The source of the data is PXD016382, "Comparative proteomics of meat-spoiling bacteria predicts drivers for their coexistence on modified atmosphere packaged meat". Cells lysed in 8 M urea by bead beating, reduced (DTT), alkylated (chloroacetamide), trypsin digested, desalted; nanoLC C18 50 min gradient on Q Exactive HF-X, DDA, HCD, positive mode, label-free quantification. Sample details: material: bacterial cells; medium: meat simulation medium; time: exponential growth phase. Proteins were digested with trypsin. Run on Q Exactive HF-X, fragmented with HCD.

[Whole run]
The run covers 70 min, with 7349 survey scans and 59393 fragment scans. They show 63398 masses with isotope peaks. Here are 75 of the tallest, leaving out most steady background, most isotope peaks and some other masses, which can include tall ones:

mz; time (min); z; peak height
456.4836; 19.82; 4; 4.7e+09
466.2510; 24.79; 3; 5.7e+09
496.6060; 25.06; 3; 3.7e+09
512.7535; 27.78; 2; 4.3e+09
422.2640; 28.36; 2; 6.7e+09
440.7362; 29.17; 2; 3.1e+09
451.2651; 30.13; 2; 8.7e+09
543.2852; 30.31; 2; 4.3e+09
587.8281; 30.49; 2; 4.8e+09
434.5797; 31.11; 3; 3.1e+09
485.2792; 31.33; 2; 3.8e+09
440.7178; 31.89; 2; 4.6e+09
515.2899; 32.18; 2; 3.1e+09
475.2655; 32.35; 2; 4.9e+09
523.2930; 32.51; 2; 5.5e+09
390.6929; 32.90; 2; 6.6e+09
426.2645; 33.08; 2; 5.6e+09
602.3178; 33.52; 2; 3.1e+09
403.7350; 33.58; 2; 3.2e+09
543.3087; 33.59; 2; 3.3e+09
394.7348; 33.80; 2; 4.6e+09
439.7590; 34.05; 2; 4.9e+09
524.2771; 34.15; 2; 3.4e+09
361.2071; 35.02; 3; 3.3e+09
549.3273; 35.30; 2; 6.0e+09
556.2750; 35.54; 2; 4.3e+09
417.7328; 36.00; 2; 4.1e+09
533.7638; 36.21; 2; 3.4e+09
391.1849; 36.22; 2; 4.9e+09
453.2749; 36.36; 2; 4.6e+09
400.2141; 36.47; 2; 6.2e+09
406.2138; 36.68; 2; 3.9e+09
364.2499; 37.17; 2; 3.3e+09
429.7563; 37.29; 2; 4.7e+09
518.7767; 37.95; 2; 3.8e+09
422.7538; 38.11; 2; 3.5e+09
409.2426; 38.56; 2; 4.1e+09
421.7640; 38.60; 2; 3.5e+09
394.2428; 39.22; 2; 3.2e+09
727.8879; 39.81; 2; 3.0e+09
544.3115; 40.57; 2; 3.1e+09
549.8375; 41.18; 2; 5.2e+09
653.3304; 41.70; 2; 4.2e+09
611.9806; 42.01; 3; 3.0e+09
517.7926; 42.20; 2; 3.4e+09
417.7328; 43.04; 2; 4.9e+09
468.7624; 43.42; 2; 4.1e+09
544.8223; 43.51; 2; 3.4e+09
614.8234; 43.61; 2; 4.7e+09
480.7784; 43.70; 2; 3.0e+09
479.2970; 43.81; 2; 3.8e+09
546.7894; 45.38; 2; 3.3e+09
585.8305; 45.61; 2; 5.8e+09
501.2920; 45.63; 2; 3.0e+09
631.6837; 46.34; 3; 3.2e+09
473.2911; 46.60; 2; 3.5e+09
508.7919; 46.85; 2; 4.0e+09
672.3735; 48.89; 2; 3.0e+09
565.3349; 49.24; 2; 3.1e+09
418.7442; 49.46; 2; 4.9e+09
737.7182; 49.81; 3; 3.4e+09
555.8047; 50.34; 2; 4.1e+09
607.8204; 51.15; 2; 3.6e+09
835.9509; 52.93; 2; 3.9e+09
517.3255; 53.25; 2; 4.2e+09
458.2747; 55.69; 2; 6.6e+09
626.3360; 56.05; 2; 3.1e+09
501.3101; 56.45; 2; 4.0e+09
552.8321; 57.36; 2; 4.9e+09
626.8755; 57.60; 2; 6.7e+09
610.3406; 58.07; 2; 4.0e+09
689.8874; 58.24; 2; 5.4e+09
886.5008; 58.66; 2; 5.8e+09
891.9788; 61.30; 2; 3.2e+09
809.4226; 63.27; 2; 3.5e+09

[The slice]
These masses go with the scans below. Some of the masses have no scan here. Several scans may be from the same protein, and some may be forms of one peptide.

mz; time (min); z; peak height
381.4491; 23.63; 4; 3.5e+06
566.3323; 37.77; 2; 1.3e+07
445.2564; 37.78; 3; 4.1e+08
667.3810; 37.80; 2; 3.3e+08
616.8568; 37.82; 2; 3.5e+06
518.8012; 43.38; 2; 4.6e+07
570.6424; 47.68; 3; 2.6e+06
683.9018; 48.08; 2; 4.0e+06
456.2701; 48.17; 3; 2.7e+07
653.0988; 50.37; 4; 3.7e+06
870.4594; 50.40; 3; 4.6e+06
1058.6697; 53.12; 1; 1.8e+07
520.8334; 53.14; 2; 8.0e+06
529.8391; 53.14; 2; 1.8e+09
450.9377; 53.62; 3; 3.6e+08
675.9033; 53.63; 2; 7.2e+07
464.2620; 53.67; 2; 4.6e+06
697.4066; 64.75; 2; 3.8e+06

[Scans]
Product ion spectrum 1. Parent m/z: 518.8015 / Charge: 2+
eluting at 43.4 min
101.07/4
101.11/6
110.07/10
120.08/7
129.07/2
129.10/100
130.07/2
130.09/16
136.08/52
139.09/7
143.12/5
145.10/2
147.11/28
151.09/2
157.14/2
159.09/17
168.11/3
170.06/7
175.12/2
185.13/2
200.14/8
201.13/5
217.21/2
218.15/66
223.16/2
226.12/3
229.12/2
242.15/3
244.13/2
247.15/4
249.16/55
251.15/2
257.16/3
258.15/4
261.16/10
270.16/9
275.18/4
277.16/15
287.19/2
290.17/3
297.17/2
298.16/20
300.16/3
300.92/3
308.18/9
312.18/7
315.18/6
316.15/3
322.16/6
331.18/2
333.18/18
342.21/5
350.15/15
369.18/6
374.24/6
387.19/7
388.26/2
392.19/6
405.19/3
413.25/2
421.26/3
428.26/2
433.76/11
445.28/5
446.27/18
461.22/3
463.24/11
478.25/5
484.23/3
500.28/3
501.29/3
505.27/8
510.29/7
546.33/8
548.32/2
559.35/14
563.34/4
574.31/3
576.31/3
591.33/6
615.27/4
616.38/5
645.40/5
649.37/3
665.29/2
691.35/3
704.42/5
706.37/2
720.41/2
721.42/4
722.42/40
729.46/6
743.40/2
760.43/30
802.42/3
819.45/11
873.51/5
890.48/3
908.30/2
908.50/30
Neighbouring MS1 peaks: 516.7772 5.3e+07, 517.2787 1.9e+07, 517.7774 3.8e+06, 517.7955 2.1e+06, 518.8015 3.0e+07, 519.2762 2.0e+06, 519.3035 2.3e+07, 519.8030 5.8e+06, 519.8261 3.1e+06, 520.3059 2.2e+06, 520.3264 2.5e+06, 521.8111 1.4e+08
Ranked matches:
1. KWYIIDAK - 99%
Source protein: Large ribosomal subunit protein uL13 (rplM, A0A9Q3SY02)
Assignments: 129.10 is y1-H2O | 218.15 is y2 | 136.08 is immonium Y | 722.42 is y6 | 908.50 is y7 | 147.11 is y1 | 298.16 is b2-NH3 | 333.18 is y3 | 446.27 is y4 | 159.09 is immonium W | 130.09 is y1-NH3 | 350.15 is int. WY | 559.35 is y5 | 463.24 is int. WYI | 819.45 is b6 | 505.27 is int. YIID | 200.14 is y2-H2O | 510.29 is parent-NH3++ | 322.16 is int. WY-CO | 101.11 is a1 | 315.18 is b2 | 591.33 is b4 | 342.21 is int. IID | 704.42 is b5 | 201.13 is y2-NH3 | 478.25 is b3 | 563.34 is a4 | 316.15 is y3-NH3 | 802.42 is b6-NH3 | 461.22 is b3-NH3 | 300.16 is int. IDA | 890.48 is b7 | 574.31 is b4-NH3 | 428.26 is y4-H2O | 297.17 is b2-H2O | 229.12 is int. ID | 287.19 is a2
Probable second peptide in the scan: YIDVTALNK (2+), giving 261.16 is y2 | 277.16 is b2 | 374.24 is y3 | 392.19 is b3 | 445.28 is y4 | 546.33 is y5 | 645.40 is y6 | 760.43 is y7

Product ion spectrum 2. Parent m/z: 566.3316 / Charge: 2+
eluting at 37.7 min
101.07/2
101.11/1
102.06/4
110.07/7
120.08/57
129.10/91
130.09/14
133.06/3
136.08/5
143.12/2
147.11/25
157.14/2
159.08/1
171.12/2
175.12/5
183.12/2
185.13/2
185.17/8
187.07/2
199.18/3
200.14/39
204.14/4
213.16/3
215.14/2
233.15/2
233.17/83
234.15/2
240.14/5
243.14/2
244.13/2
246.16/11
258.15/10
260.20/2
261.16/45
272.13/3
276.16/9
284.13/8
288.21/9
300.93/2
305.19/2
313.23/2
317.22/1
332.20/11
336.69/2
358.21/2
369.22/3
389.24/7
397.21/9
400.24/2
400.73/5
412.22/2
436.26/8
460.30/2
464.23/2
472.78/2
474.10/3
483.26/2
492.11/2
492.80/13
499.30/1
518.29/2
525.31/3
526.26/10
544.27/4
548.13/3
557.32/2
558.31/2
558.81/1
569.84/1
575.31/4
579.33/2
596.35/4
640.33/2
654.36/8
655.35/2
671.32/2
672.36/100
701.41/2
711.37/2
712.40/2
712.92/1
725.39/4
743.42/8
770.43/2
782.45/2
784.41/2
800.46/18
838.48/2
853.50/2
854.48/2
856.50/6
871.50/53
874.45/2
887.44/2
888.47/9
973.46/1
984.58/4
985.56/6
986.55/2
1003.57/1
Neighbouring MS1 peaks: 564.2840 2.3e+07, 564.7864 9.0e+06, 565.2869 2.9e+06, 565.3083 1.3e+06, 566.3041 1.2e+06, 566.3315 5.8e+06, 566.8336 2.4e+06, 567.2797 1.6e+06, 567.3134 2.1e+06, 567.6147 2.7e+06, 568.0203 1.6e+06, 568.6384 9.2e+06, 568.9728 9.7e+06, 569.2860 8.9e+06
Ranked matches:
1. FLAKPGEIEK - 99%
Source protein: Large ribosomal subunit protein uL13 (rplM, A0A9Q3SY02)
Assignments: 672.36 is y6 | 129.10 is y1-H2O | 233.17 is a2 | 120.08 is immonium F | 871.50 is y8 | 261.16 is b2 | 200.14 is int. AK | 147.11 is y1 | 800.46 is y7 | 130.09 is y1-NH3 | 492.80 is y9++ | 332.20 is b3 | 258.15 is y2-H2O | 526.26 is int. PGEIE | 276.16 is y2 | 397.21 is int. PGEI | 284.13 is int. PGE | 743.42 is b7 | 436.26 is y8++ | 654.36 is y6-H2O | 389.24 is y3 | 856.50 is b8 | 400.73 is y7++ | 102.06 is immonium E | 984.58 is y9 | 575.31 is y5 | 853.50 is y8-H2O | 157.14 is int. LA-CO | 187.07 is int. GE | 336.69 is y6++ | 215.14 is int. EI-CO | 185.13 is int. LA | 557.32 is parent-H2O++ | 313.23 is int. LAK | 243.14 is int. EI | 460.30 is b4 | 412.22 is int. KPGE | 518.29 is y4 | 854.48 is y8-NH3 | 782.45 is y7-H2O | 159.08 is int. GE-CO | 101.11 is immonium K

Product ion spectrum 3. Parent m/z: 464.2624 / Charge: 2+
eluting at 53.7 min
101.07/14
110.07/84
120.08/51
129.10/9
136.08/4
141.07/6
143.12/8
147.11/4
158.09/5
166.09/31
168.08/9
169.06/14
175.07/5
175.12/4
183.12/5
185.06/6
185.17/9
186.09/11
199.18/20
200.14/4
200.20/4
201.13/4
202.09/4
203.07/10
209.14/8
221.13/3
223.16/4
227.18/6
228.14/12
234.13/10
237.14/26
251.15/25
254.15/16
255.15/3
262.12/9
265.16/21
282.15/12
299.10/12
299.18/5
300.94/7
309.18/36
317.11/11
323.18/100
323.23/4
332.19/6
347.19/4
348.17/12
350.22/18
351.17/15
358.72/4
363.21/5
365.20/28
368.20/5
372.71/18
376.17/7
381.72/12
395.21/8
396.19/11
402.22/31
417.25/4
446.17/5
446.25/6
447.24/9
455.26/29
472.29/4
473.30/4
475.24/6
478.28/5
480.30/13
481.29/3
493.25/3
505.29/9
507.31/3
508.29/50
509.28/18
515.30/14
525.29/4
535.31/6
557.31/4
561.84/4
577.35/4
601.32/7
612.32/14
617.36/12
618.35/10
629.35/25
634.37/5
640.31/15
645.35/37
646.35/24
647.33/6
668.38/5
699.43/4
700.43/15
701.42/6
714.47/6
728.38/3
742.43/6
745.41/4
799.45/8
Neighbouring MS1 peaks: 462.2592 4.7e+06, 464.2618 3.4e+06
Ranked matches:
1. QGLNLHVF - 99%
Source protein: Large ribosomal subunit protein uL13 (rplM, A0A9Q3SY02)
Assignments: 323.18 is b6-H2O++ | 110.07 is immonium H | 120.08 is immonium F | 508.29 is b5-H2O | 645.35 is b6-H2O | 402.22 is y3 | 166.09 is y1 | 455.26 is parent-H2O++ | 365.20 is int. NLH | 237.14 is int. HV | 251.15 is int. LH | 629.35 is y5 | 265.16 is y2 | 350.22 is int. LHV | 372.71 is b7-H2O++ | 169.06 is b2-NH3 | 515.30 is y4 | 612.32 is y5-NH3 | 101.07 is a1 | 282.15 is b3-NH3 | 381.72 is b7++ | 228.14 is int. LN | 396.19 is b4-NH3 | 186.09 is b2 | 168.08 is b2-H2O | 799.45 is y7 | 395.21 is b4-H2O | 209.14 is int. HV-CO | 332.19 is b6++ | 742.43 is y6 | 299.18 is b3 | 478.28 is int. LNLH | 158.09 is a2 | 363.21 is y6-NH3++ | 745.41 is b7-NH3 | 200.14 is int. LN-CO | 223.16 is int. LH-CO

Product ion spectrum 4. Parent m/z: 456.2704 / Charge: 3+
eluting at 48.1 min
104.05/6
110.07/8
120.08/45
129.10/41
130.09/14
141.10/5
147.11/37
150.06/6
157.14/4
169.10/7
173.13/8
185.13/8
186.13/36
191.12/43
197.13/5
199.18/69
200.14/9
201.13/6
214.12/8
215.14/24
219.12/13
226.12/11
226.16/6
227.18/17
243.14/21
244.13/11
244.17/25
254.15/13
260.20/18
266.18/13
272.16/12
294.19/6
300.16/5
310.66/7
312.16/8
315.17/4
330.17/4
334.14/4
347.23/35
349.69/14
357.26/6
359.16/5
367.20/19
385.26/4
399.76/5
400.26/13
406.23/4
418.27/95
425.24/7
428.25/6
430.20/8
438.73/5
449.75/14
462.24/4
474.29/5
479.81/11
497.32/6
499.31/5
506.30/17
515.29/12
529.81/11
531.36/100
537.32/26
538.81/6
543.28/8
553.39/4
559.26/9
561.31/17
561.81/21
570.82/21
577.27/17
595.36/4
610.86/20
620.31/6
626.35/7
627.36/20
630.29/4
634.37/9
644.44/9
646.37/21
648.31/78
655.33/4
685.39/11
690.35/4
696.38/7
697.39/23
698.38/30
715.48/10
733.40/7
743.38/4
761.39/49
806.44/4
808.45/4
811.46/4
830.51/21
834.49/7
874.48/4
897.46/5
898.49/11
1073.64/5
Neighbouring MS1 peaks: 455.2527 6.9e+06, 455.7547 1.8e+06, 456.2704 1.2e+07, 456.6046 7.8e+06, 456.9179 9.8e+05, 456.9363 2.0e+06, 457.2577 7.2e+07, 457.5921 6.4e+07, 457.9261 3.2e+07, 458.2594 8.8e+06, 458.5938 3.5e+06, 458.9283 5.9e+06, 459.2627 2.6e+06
Ranked matches:
1. LLELSIHGM[+15.9949]LPK - 99%
Source protein: Large ribosomal subunit protein uL13 (rplM, A0A9Q3SY02)
Assignments: 199.18 is a2 | 129.10 is y1-H2O | 147.11 is y1 | 698.38 is y6 | 244.17 is y2 | 570.82 is y10++ | 561.81 is y10-H2O++ | 627.36 is y11++ | 227.18 is b2 | 506.30 is y9++ | 561.31 is y5 | 449.75 is y8++ | 349.69 is y6++ | 130.09 is y1-NH3 | 898.49 is y8 | 244.13 is y4-NH3++ | 634.37 is y6-CH4SO | 312.16 is int. ELS-H2O | 110.07 is immonium H | 834.49 is y8-CH4SO | 226.16 is y2-H2O | 104.05 is immonium M | 497.32 is y5-CH4SO | 357.26 is y3 | 538.81 is y10-CH4SO++ | 474.29 is y9-CH4SO++ | 811.46 is y7 | 406.23 is y7++ | 330.17 is int. ELS | 595.36 is y11-CH4SO++

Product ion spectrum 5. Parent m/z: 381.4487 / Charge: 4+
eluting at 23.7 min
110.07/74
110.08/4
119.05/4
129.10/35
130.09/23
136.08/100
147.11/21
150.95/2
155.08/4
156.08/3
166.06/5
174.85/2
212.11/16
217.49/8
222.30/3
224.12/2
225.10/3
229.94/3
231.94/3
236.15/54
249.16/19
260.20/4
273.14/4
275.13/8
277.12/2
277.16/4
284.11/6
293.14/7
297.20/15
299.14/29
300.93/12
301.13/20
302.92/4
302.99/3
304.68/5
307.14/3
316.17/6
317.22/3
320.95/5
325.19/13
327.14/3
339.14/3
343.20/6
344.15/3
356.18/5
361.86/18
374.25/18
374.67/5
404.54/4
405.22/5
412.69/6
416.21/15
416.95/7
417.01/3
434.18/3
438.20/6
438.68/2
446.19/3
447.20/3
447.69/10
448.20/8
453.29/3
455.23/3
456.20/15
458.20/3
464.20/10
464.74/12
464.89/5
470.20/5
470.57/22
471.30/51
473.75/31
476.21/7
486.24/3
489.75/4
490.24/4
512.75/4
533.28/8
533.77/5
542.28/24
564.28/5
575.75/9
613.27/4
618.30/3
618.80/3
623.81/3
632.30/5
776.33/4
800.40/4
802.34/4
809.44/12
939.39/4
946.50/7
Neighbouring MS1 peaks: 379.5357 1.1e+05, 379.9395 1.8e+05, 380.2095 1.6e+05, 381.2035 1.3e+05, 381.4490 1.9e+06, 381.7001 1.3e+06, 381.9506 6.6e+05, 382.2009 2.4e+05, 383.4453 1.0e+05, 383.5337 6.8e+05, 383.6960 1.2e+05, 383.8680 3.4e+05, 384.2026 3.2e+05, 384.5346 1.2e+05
Ranked matches:
1. IYYHHSNHPGGLK - 99%
Source protein: Large ribosomal subunit protein uL13 (rplM, A0A9Q3SY02)
Assignments: 136.08 is immonium Y | 110.07 is immonium H | 236.15 is y5++ | 471.30 is y5 | 129.10 is y1-H2O | 473.75 is y9++ | 299.14 is int. YY-CO | 542.28 is y10++ | 130.09 is y1-NH3 | 470.57 is y12+++ | 147.11 is y1 | 301.13 is int. YH | 249.16 is a2 | 361.86 is y10+++ | 374.25 is y4 | 212.11 is int. PGG | 416.21 is y11+++ | 325.19 is int. PGGL | 464.74 is y9-H2O++ | 809.44 is y8 | 464.20 is int. YYH | 275.13 is int. HH | 533.28 is y10-H2O++ | 946.50 is y9 | 476.21 is int. HHSN | 316.17 is y9+++ | 438.20 is int. YHH | 533.77 is y10-NH3++ | 405.22 is y8++ | 632.30 is b11++ | 304.68 is y6++ | 155.08 is int. PG | 273.14 is int. YH-CO | 260.20 is y2 | 277.16 is b2 | 623.81 is y11++ | 317.22 is y3 | 225.10 is int. HS | 327.14 is int. YY | 339.14 is int. HSN

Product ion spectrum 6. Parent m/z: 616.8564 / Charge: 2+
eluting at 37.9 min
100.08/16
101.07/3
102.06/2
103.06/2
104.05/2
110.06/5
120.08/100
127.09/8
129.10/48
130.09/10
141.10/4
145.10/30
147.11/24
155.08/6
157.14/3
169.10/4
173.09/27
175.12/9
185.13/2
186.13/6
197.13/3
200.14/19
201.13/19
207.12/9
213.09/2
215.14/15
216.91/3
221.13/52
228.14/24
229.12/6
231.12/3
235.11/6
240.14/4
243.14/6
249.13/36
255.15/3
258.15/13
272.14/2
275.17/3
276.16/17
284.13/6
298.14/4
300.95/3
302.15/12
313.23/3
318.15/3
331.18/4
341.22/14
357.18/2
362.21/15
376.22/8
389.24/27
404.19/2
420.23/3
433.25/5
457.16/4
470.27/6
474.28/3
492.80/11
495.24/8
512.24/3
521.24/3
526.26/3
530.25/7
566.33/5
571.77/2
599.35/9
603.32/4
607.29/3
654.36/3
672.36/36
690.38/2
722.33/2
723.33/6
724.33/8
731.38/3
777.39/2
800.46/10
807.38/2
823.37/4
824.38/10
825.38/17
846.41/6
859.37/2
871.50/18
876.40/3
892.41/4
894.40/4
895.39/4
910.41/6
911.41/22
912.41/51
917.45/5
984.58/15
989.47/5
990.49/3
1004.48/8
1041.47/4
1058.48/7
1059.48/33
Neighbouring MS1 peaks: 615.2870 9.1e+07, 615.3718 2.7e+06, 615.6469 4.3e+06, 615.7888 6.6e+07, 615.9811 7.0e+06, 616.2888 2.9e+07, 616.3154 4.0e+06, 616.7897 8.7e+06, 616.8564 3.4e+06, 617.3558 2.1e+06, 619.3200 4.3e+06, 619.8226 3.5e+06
Relative to scan 2, this peptide measures about 101.05 Da heavier. The peaks in common include scan 2's y1, y2, y3, y6, y7, y8, y9 and y9++. Moved by the same mass: scan 2's b2 to 362.21 (b3 here), b3 to 433.25 (b4 here).
Ranked matches:
1. TFLAKPGEIEK - 99%
Source protein: Large ribosomal subunit protein uL13 (rplM, A0A9Q3SY02)
Assignments: 120.08 is immonium F | 221.13 is a2 | 129.10 is y1-H2O | 249.13 is b2 | 672.36 is y6 | 389.24 is y3 | 147.11 is y1 | 871.50 is y8 | 276.16 is y2 | 984.58 is y9 | 362.21 is b3 | 258.15 is y2-H2O | 492.80 is y9++ | 800.46 is y7 | 130.09 is y1-NH3 | 470.27 is b9-H2O++ | 284.13 is int. PGE | 433.25 is b4 | 566.33 is y10++ | 526.26 is int. PGEIE | 654.36 is y6-H2O | 231.12 is b2-H2O | 313.23 is int. LAK | 102.06 is immonium E

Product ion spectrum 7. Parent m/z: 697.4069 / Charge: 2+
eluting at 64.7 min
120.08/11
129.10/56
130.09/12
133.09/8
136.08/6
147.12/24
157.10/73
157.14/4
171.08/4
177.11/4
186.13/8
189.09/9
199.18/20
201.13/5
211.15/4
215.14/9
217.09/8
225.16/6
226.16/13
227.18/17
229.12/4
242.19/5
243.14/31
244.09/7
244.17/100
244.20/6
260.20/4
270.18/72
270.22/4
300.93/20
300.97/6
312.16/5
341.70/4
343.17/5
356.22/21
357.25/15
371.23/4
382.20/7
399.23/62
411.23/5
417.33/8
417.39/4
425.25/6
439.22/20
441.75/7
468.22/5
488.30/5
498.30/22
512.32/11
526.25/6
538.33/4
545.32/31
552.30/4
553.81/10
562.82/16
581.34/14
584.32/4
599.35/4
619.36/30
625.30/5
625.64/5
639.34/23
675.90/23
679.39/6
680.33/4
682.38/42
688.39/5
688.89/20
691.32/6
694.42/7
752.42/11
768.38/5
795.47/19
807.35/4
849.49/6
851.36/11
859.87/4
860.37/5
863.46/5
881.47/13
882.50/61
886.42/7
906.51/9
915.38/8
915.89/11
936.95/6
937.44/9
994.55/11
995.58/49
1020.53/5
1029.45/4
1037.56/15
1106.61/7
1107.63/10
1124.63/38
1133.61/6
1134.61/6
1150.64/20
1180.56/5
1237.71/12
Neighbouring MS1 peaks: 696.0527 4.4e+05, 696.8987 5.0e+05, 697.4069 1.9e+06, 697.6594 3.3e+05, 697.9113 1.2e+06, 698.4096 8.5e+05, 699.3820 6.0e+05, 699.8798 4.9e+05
Against scan 4, the neutral mass is about 27.01 Da heavier. Shared peaks include that scan's y1, y2 and y3.
Ranked matches:
1. [+43.0058]-LLELSIHGMLPK - 75%
Source protein: Large ribosomal subunit protein uL13 (rplM, A0A9Q3SY02), if the peptide is right
Assignments: 244.17 is y2 | 157.10 is b1 | 270.18 is b2 | 399.23 is b3 | 882.50 is y8 | 129.10 is a1 | 995.58 is y9 | 682.38 is y6 | 1124.63 is y10 | 545.32 is y5 | 243.14 is int. LE | 619.36 is y11++ | 147.12 is y1 | 498.30 is y9++ | 356.22 is int. LEL | 1150.64 is b10 | 688.89 is parent-NH3++ | 439.22 is int. IHGM | 795.47 is y7 | 562.82 is y10++ | 1037.56 is b9 | 357.25 is y3 | 581.34 is b5-H2O | 226.16 is y2-H2O | 130.09 is y1-NH3 | 1237.71 is y11 | 512.32 is b4 | 553.81 is y10-H2O++ | 215.14 is int. LE-CO | 906.51 is b8 | 694.42 is b6-H2O | 1106.61 is y10-H2O | 441.75 is y8++ | 425.25 is b7++ | 849.49 is b7 | 242.19 is a2 | 201.13 is int. LS | 688.39 is parent-H2O++ | 488.30 is y4 | 371.23 is a3 | 341.70 is y6++ | 211.15 is int. LP | 599.35 is b5

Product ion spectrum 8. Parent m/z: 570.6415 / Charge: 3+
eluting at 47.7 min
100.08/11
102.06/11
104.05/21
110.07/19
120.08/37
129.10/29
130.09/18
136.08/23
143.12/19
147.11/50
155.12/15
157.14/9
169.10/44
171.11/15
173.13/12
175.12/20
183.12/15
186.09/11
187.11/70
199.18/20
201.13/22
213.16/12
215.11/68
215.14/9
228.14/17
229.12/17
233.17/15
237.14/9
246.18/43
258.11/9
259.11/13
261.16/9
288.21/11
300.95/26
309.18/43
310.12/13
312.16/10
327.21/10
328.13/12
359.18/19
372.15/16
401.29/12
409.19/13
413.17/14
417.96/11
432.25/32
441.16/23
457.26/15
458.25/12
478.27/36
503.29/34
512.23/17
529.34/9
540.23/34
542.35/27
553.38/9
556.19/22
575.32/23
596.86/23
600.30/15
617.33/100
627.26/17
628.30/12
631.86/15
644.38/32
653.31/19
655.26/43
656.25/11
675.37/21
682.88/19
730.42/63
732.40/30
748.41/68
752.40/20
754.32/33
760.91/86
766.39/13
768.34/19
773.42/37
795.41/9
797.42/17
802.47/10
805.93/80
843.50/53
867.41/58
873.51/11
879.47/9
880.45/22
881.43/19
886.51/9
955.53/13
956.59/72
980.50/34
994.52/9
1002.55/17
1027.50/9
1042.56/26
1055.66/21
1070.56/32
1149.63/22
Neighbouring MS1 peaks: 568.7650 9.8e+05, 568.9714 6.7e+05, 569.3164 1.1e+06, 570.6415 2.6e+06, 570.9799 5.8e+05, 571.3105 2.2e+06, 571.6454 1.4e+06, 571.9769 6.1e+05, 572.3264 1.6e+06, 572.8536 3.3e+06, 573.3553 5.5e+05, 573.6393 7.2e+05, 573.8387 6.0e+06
Ranked matches:
1. VDMGDHVIIINAGEVK - 99%
Source protein: Large ribosomal subunit protein uL13 (rplM, A0A9Q3SY02)
Assignments: 617.33 is y6 | 805.93 is y15++ | 956.59 is y9 | 187.11 is a2 | 748.41 is y14++ | 215.11 is b2 | 730.42 is y7 | 867.41 is b8 | 843.50 is y8 | 147.11 is y1 | 246.18 is y2 | 655.26 is b6 | 980.50 is b9 | 503.29 is y5 | 754.32 is b7 | 432.25 is y4 | 129.10 is y1-H2O | 441.16 is int. MGDH | 596.86 is y11++ | 201.13 is int. EV-CO | 104.05 is immonium M | 1055.66 is y10 | 110.07 is immonium H | 682.88 is y13++ | 130.09 is y1-NH3 | 228.14 is int. IN | 627.26 is a6 | 797.42 is y15-NH3++ | 229.12 is int. EV | 372.15 is int. NAGE | 600.30 is y6-NH3 | 310.12 is int. GDH | 409.19 is int. GDHV | 213.16 is int. VI | 328.13 is b6++ | 186.09 is int. NA | 102.06 is immonium E | 237.14 is int. HV | 258.11 is int. AGE

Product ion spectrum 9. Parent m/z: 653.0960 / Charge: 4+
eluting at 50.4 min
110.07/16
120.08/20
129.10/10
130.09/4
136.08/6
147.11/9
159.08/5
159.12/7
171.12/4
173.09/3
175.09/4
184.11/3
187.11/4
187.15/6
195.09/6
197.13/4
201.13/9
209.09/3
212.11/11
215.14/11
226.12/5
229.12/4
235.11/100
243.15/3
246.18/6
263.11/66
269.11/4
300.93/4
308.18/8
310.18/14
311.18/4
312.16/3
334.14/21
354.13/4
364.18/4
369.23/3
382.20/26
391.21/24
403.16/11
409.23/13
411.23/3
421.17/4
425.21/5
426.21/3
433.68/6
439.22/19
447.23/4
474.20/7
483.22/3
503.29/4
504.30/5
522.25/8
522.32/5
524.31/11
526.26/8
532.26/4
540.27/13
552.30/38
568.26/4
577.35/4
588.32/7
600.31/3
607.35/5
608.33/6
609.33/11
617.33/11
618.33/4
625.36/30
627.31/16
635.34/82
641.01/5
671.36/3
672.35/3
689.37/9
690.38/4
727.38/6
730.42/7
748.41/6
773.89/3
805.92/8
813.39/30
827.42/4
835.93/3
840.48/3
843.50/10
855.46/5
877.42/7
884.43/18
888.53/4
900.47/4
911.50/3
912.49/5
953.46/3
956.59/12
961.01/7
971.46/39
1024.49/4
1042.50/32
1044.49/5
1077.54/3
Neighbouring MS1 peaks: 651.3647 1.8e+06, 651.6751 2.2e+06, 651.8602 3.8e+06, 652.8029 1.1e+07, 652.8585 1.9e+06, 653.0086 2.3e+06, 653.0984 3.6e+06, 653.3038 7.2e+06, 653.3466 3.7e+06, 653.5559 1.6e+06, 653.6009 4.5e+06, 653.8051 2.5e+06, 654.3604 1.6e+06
Against scan 8, the neutral mass is about 899.45 Da heavier. Shared peaks include scan 8's y2, y5, y6, y7, y8, y9, y14++ and y15++.
Ranked matches:
1. NKPTFTPNVDMGDHVIIINAGEVK - 99%
Source protein: Large ribosomal subunit protein uL13 (rplM, A0A9Q3SY02)
Assignments: 120.08 is immonium F | 110.07 is immonium H | 956.59 is y9 | 617.33 is y6 | 129.10 is y1-H2O | 843.50 is y8 | 147.11 is y1 | 689.37 is b6 | 805.92 is y15++ | 961.01 is y18++ | 588.32 is b5 | 730.42 is y7 | 748.41 is y14++ | 246.18 is y2 | 855.46 is y16++ | 641.01 is y18+++ | 226.12 is b2-NH3 | 912.49 is y17++ | 900.47 is b8 | 130.09 is y1-NH3 | 503.29 is y5 | 243.15 is b2 | 671.36 is b6-H2O | 600.31 is y6-NH3 | 672.35 is b6-NH3

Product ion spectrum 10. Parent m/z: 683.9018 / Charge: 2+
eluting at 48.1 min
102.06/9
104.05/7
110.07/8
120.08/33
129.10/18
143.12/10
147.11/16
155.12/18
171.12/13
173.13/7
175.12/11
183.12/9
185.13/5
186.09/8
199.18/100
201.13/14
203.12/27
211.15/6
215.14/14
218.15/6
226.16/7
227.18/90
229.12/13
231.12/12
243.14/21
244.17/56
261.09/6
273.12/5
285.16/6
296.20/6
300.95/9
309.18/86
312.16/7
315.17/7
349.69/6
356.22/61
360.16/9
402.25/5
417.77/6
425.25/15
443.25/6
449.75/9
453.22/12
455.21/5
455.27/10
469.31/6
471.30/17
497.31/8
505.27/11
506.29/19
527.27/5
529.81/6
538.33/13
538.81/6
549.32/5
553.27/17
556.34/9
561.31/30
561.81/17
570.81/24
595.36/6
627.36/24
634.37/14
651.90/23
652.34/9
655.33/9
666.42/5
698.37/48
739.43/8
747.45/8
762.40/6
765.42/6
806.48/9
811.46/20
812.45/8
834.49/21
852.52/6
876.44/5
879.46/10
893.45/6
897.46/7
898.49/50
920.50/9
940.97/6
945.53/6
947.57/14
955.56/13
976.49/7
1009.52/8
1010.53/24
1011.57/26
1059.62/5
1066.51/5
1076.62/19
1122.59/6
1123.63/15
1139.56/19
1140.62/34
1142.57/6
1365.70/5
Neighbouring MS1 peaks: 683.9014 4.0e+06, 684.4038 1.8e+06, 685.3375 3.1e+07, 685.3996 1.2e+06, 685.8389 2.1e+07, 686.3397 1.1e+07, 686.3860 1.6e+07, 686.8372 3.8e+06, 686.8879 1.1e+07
The same neutral mass as scan 4, in a different charge state and at about the same time. The peaks in common include that scan's y6, y6++, y7, y8, y8++, y9++, y10++ and y11++.
Ranked matches:
1. LLELSIHGM[+15.9949]LPK - 99%
Source protein: Large ribosomal subunit protein uL13 (rplM, A0A9Q3SY02)
Assignments: 199.18 is a2 | 227.18 is b2 | 356.22 is b3 | 244.17 is y2 | 898.49 is y8 | 698.37 is y6 | 1140.62 is y10 | 561.31 is y5 | 1011.57 is y9 | 570.81 is y10++ | 627.36 is y11++ | 651.90 is parent-CH4SO++ | 243.14 is int. LE | 834.49 is y8-CH4SO | 811.46 is y7 | 1076.62 is y10-CH4SO | 506.29 is y9++ | 129.10 is y1-H2O | 561.81 is y10-H2O++ | 147.11 is y1 | 1123.63 is b10 | 947.57 is y9-CH4SO | 201.13 is int. LS | 215.14 is int. LE-CO | 538.33 is b5-H2O | 102.06 is immonium E | 806.48 is b7 | 449.75 is y8++ | 556.34 is b5 | 183.12 is int. LS-H2O | 497.31 is y5-CH4SO | 110.07 is immonium H | 173.13 is int. LS-CO | 226.16 is y2-H2O | 104.05 is immonium M | 538.81 is y10-CH4SO++ | 211.15 is int. LP | 469.31 is b4 | 443.25 is int. LELS | 349.69 is y6++ | 595.36 is y11-CH4SO++ | 455.21 is int. IHGM[+15.9949]

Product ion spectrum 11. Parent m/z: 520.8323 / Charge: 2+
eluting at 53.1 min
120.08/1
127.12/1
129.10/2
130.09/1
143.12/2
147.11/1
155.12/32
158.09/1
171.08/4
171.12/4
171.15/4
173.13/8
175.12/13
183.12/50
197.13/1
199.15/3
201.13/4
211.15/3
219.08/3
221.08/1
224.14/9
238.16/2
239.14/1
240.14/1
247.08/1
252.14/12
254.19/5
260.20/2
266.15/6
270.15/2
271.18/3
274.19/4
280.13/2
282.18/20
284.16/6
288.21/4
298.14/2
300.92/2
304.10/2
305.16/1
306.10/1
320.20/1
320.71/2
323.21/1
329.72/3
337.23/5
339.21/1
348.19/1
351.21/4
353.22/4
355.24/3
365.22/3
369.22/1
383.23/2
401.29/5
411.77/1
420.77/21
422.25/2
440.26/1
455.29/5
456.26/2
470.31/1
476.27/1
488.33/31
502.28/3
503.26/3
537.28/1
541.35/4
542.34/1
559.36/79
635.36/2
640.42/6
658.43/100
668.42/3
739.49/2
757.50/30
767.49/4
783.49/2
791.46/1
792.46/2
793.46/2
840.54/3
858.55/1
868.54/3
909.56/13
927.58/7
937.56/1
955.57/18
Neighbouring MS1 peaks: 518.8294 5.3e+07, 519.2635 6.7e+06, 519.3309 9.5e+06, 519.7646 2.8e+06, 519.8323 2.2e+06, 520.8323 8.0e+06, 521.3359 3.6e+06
Ranked matches:
1. LS[-18.0106]TVVASILR - 45%
2. LST[-18.0106]VVASILR - 40%
Source protein: Large ribosomal subunit protein uL13 (rplM, A0A9Q3SY02)
Assignments (best match): 658.43 is y6 | 559.36 is y5 | 183.12 is b2 | 155.12 is a2 | 488.33 is y4 | 757.50 is y7 | 420.77 is y8-H2O++ | 909.56 is y9-H2O | 175.12 is y1 | 252.14 is int. S[-18.0106]TV-H2O | 173.13 is int. TV-CO | 927.58 is y9 | 266.15 is b3-H2O | 640.42 is y6-H2O | 284.16 is b3 | 455.29 is y9-H2O++ | 401.29 is y3 | 171.08 is int. S[-18.0106]T | 541.35 is y5-H2O | 171.15 is int. VV-CO | 288.21 is y2 | 201.13 is int. TV | 171.12 is int. VA | 329.72 is y6++ | 365.22 is b4-H2O | 199.15 is int. VV | 355.24 is a4 | 271.18 is y2-NH3 | 840.54 is y8-H2O | 383.23 is b4 | 143.12 is int. VA-CO | 320.71 is y6-H2O++ | 270.15 is int. S[-18.0106]TV | 739.49 is y7-H2O | 542.34 is y5-NH3 | 158.09 is y1-NH3 | 858.55 is y8 | 369.22 is int. S[-18.0106]TVV | 470.31 is y4-H2O

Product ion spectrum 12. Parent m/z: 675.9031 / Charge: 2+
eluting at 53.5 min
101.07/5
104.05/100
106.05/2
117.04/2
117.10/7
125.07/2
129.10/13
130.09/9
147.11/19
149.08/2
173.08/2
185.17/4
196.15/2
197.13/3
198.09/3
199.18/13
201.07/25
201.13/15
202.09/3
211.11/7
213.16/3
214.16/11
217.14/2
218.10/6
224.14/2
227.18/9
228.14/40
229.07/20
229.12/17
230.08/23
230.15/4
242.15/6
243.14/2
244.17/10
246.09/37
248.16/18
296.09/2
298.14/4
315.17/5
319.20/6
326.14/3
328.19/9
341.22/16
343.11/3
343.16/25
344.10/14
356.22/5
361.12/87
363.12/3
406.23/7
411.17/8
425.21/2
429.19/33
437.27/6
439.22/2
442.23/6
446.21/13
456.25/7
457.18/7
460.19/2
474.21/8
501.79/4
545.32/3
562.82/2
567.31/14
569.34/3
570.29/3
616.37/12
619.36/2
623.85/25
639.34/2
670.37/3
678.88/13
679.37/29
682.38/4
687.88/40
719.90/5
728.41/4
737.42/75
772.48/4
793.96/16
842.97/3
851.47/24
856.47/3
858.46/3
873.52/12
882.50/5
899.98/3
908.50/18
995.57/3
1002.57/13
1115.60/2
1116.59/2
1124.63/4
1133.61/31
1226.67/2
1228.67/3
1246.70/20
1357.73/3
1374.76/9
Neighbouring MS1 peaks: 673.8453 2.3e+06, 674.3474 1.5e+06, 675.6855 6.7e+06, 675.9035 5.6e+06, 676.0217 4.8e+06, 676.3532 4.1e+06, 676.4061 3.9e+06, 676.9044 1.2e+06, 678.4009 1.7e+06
Relative to scan 10, this peptide measures about 16.00 Da lighter. Shared peaks include scan 10's b2, b3, y1 and y2. Moved by the same mass: scan 10's y5 to 545.32, y6 to 682.38, y8 to 882.50, y9 to 995.57, y10 to 1124.63.
Ranked matches:
1. LLELSIHGMLPK - 99%
Source protein: Large ribosomal subunit protein uL13 (rplM, A0A9Q3SY02)
Assignments: 104.05 is immonium M | 147.11 is y1 | 129.10 is y1-H2O | 199.18 is a2 | 244.17 is y2 | 227.18 is b2 | 130.09 is y1-NH3 | 356.22 is b3 | 882.50 is y8 | 1124.63 is y10 | 682.38 is y6 | 995.57 is y9 | 545.32 is y5 | 562.82 is y10++ | 619.36 is y11++

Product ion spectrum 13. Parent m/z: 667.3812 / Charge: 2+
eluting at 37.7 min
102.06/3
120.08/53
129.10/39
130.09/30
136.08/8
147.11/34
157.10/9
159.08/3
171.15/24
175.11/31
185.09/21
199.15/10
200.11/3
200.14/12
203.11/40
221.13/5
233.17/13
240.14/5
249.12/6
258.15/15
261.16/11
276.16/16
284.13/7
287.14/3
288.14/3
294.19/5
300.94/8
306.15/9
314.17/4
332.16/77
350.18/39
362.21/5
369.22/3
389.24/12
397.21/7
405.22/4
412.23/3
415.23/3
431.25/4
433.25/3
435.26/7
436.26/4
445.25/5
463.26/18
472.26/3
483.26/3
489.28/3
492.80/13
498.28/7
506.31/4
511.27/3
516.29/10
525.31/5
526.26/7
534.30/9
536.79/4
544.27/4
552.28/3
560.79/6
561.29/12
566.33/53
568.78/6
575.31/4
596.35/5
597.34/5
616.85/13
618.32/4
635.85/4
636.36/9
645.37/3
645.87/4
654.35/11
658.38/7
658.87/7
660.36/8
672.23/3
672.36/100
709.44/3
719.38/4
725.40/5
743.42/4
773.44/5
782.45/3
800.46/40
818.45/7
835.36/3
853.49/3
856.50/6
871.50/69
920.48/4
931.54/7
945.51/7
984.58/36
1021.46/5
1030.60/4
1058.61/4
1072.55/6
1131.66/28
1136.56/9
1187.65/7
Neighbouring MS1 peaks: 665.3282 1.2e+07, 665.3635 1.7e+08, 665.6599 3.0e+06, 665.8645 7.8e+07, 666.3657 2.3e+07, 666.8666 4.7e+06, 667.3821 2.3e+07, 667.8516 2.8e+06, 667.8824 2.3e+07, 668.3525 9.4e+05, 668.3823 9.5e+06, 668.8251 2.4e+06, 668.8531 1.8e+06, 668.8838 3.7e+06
Relative to scan 6, this peptide measures about 101.05 Da heavier. The two peak together, so the shorter may have broken off the longer in the ion source. Shared peaks include that scan's y2, y3, y6, y7, y8, y9, y9++ and y10++. Moved by the same mass: scan 6's b2 to 350.18 (b3 here), b3 to 463.26 (b4 here), b4 to 534.30 (b5 here).
Ranked matches:
1. TTFLAKPGEIEK - 99%
Source protein: Large ribosomal subunit protein uL13 (rplM, A0A9Q3SY02)
Assignments: 672.36 is y6 | 332.16 is b3-H2O | 871.50 is y8 | 120.08 is immonium F | 566.33 is y10++ | 203.11 is b2 | 800.46 is y7 | 129.10 is y1-H2O | 350.18 is b3 | 984.58 is y9 | 147.11 is y1 | 175.11 is a2 | 130.09 is y1-NH3 | 1131.66 is y10 | 185.09 is b2-H2O | 463.26 is b4 | 276.16 is y2 | 258.15 is y2-H2O | 233.17 is int. FL-CO | 492.80 is y9++ | 616.85 is y11++ | 389.24 is y3 | 200.14 is int. AK | 654.35 is y6-H2O | 261.16 is int. FL | 516.29 is b5-H2O | 534.30 is b5 | 526.26 is int. PGEIE | 435.26 is a4 | 658.38 is parent-H2O++ | 397.21 is int. PGEI | 658.87 is parent-NH3++ | 284.13 is int. PGE | 945.51 is b9 | 1187.65 is b11 | 249.12 is int. TF | 221.13 is int. TF-CO | 445.25 is b4-H2O | 362.21 is int. TFL | 1058.61 is b10 | 1030.60 is a10 | 506.31 is a5 | 575.31 is y5 | 853.49 is y8-H2O | 412.23 is int. KPGE | 645.37 is b6-NH3 | 782.45 is y7-H2O | 433.25 is int. TFLA | 102.06 is immonium E
Probable second peptide in the scan: VVDTM[+15.9949]ITQHFK (2+), giving 199.15 is b2 | 294.19 is y2 | 314.17 is b3 | 660.36 is y5 | 773.44 is y6 | 920.48 is y7 | 1136.56 is y9

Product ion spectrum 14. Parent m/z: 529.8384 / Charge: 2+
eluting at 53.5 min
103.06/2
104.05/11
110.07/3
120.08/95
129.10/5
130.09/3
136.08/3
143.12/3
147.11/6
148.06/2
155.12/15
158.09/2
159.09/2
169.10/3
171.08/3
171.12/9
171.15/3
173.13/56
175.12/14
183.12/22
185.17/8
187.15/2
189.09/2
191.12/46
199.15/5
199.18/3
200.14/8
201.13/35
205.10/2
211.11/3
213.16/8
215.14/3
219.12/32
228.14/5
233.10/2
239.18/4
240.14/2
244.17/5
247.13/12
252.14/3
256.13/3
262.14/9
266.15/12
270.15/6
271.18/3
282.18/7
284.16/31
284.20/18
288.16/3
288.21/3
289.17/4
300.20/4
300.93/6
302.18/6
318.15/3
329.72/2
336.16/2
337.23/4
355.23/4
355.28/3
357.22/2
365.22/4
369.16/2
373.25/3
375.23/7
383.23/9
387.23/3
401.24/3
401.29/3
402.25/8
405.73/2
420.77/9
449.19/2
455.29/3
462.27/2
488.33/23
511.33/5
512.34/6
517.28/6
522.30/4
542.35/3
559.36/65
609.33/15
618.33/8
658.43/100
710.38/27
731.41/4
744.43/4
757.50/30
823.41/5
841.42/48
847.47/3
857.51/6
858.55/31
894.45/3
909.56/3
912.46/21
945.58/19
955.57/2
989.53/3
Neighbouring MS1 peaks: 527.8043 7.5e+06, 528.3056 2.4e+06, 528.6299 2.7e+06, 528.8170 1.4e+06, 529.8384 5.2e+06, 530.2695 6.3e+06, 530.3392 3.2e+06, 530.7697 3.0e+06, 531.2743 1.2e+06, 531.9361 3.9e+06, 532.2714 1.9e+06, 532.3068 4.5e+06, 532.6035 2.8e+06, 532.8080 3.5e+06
Ranked matches:
1. LSTVVASILR - 99%
Source protein: Large ribosomal subunit protein uL13 (rplM, A0A9Q3SY02)
Assignments: 658.43 is y6 | 559.36 is y5 | 173.13 is a2 | 201.13 is b2 | 284.16 is b3-H2O | 858.55 is y8 | 757.50 is y7 | 488.33 is y4 | 183.12 is b2-H2O | 945.58 is y9 | 175.12 is y1 | 420.77 is y8-H2O++ | 171.12 is int. VA | 282.18 is int. TVV-H2O | 270.15 is int. STV-H2O | 302.18 is b3 | 199.15 is int. VV | 300.20 is int. TVV | 373.25 is a4 | 271.18 is y2-NH3 | 401.24 is b4 | 171.15 is int. VV-CO | 288.16 is int. STV | 143.12 is int. VA-CO | 288.21 is y2 | 171.08 is int. ST-H2O | 387.23 is int. STVV | 401.29 is y3 | 357.22 is int. VVAS | 189.09 is int. ST | 329.72 is y6++ | 158.09 is y1-NH3
Probable second peptide in the scan: FAMTSFLDK (2+), giving 147.11 is y1 | 219.12 is b2 | 262.14 is y2 | 375.23 is y3 | 522.30 is y4 | 609.33 is y5 | 710.38 is y6 | 841.42 is y7 | 912.46 is y8

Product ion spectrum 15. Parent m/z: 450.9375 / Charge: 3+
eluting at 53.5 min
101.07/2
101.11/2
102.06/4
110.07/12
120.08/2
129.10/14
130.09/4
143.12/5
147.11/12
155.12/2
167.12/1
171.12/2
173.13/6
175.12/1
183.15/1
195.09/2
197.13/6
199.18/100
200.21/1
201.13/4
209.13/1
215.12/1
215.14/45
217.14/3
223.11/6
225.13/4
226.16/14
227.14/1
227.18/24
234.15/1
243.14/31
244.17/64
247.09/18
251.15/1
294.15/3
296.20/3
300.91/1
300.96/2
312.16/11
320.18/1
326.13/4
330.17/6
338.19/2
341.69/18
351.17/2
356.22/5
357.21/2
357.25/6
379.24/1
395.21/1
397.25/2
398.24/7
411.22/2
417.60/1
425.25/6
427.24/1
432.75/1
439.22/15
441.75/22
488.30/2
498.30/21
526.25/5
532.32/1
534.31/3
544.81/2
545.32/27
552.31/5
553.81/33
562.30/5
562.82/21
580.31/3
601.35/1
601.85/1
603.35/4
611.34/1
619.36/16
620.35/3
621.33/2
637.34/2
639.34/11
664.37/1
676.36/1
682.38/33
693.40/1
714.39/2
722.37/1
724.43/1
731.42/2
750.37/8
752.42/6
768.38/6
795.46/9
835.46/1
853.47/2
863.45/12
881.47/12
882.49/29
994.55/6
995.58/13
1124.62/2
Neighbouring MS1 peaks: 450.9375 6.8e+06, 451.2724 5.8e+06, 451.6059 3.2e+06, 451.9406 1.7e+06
The same neutral mass as scan 12, at another charge and at about the same time. Shared peaks include scan 12's y2, y5, y6, y8, y9, y10, y10++ and y11++.
Ranked matches:
1. LLELSIHGMLPK - 99%
Source protein: Large ribosomal subunit protein uL13 (rplM, A0A9Q3SY02)
Assignments: 199.18 is a2 | 244.17 is y2 | 215.14 is int. LE-CO | 682.38 is y6 | 553.81 is y10-H2O++ | 243.14 is int. LE | 882.49 is y8 | 545.32 is y5 | 227.18 is b2 | 441.75 is y8++ | 562.82 is y10++ | 498.30 is y9++ | 341.69 is y6++ | 619.36 is y11++ | 439.22 is int. IHGM | 129.10 is y1-H2O | 226.16 is y2-H2O | 995.58 is y9 | 147.11 is y1 | 110.07 is immonium H | 312.16 is int. ELS-H2O | 795.46 is y7 | 398.24 is y7++ | 357.25 is y3 | 330.17 is int. ELS | 173.13 is int. LS-CO | 994.55 is b9 | 356.22 is b3 | 201.13 is int. LS | 225.13 is int. LE-H2O | 130.09 is y1-NH3 | 102.06 is immonium E | 326.13 is int. HGM | 488.30 is y4 | 195.09 is int. HG | 338.19 is int. SIH | 101.11 is immonium K | 1124.62 is y10 | 432.75 is y8-H2O++ | 227.14 is y2-NH3 | 320.18 is int. SIH-H2O | 395.21 is int. SIHG | 251.15 is int. IH

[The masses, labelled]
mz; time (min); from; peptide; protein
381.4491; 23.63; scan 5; IYYHHSNHPGGLK; rplM
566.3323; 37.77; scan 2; FLAKPGEIEK; rplM
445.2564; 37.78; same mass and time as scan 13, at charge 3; TTFLAKPGEIEK; rplM
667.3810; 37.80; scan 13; TTFLAKPGEIEK; rplM
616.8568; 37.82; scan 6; TFLAKPGEIEK; rplM
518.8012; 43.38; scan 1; KWYIIDAK; rplM
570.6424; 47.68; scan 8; VDMGDHVIIINAGEVK; rplM
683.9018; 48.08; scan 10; LLELSIHGM[+15.9949]LPK; rplM
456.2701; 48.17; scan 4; LLELSIHGM[+15.9949]LPK; rplM
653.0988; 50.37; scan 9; NKPTFTPNVDMGDHVIIINAGEVK; rplM
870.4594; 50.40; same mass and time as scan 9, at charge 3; NKPTFTPNVDMGDHVIIINAGEVK; rplM
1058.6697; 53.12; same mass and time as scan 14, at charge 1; LSTVVASILR; rplM
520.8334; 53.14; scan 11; LS[-18.0106]TVVASILR (site uncertain); rplM
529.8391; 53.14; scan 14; LSTVVASILR; rplM
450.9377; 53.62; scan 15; LLELSIHGMLPK; rplM
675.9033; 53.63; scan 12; LLELSIHGMLPK; rplM
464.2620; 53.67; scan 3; QGLNLHVF; rplM
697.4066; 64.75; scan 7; [+43.0058]-LLELSIHGMLPK (uncertain); rplM, if the peptide is right

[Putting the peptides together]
- Scans 1, 2, 3, 4, 5, 6, 8, 9, 10, 11, 12, 13, 14 and 15: 10 peptides of Large ribosomal subunit protein uL13 (rplM, A0A9Q3SY02). These scans cover residues 3-22, 29-38, 41-64, 74-86, 101-112 and 119-126 of its 147 residues. Scan 7 may belong here too.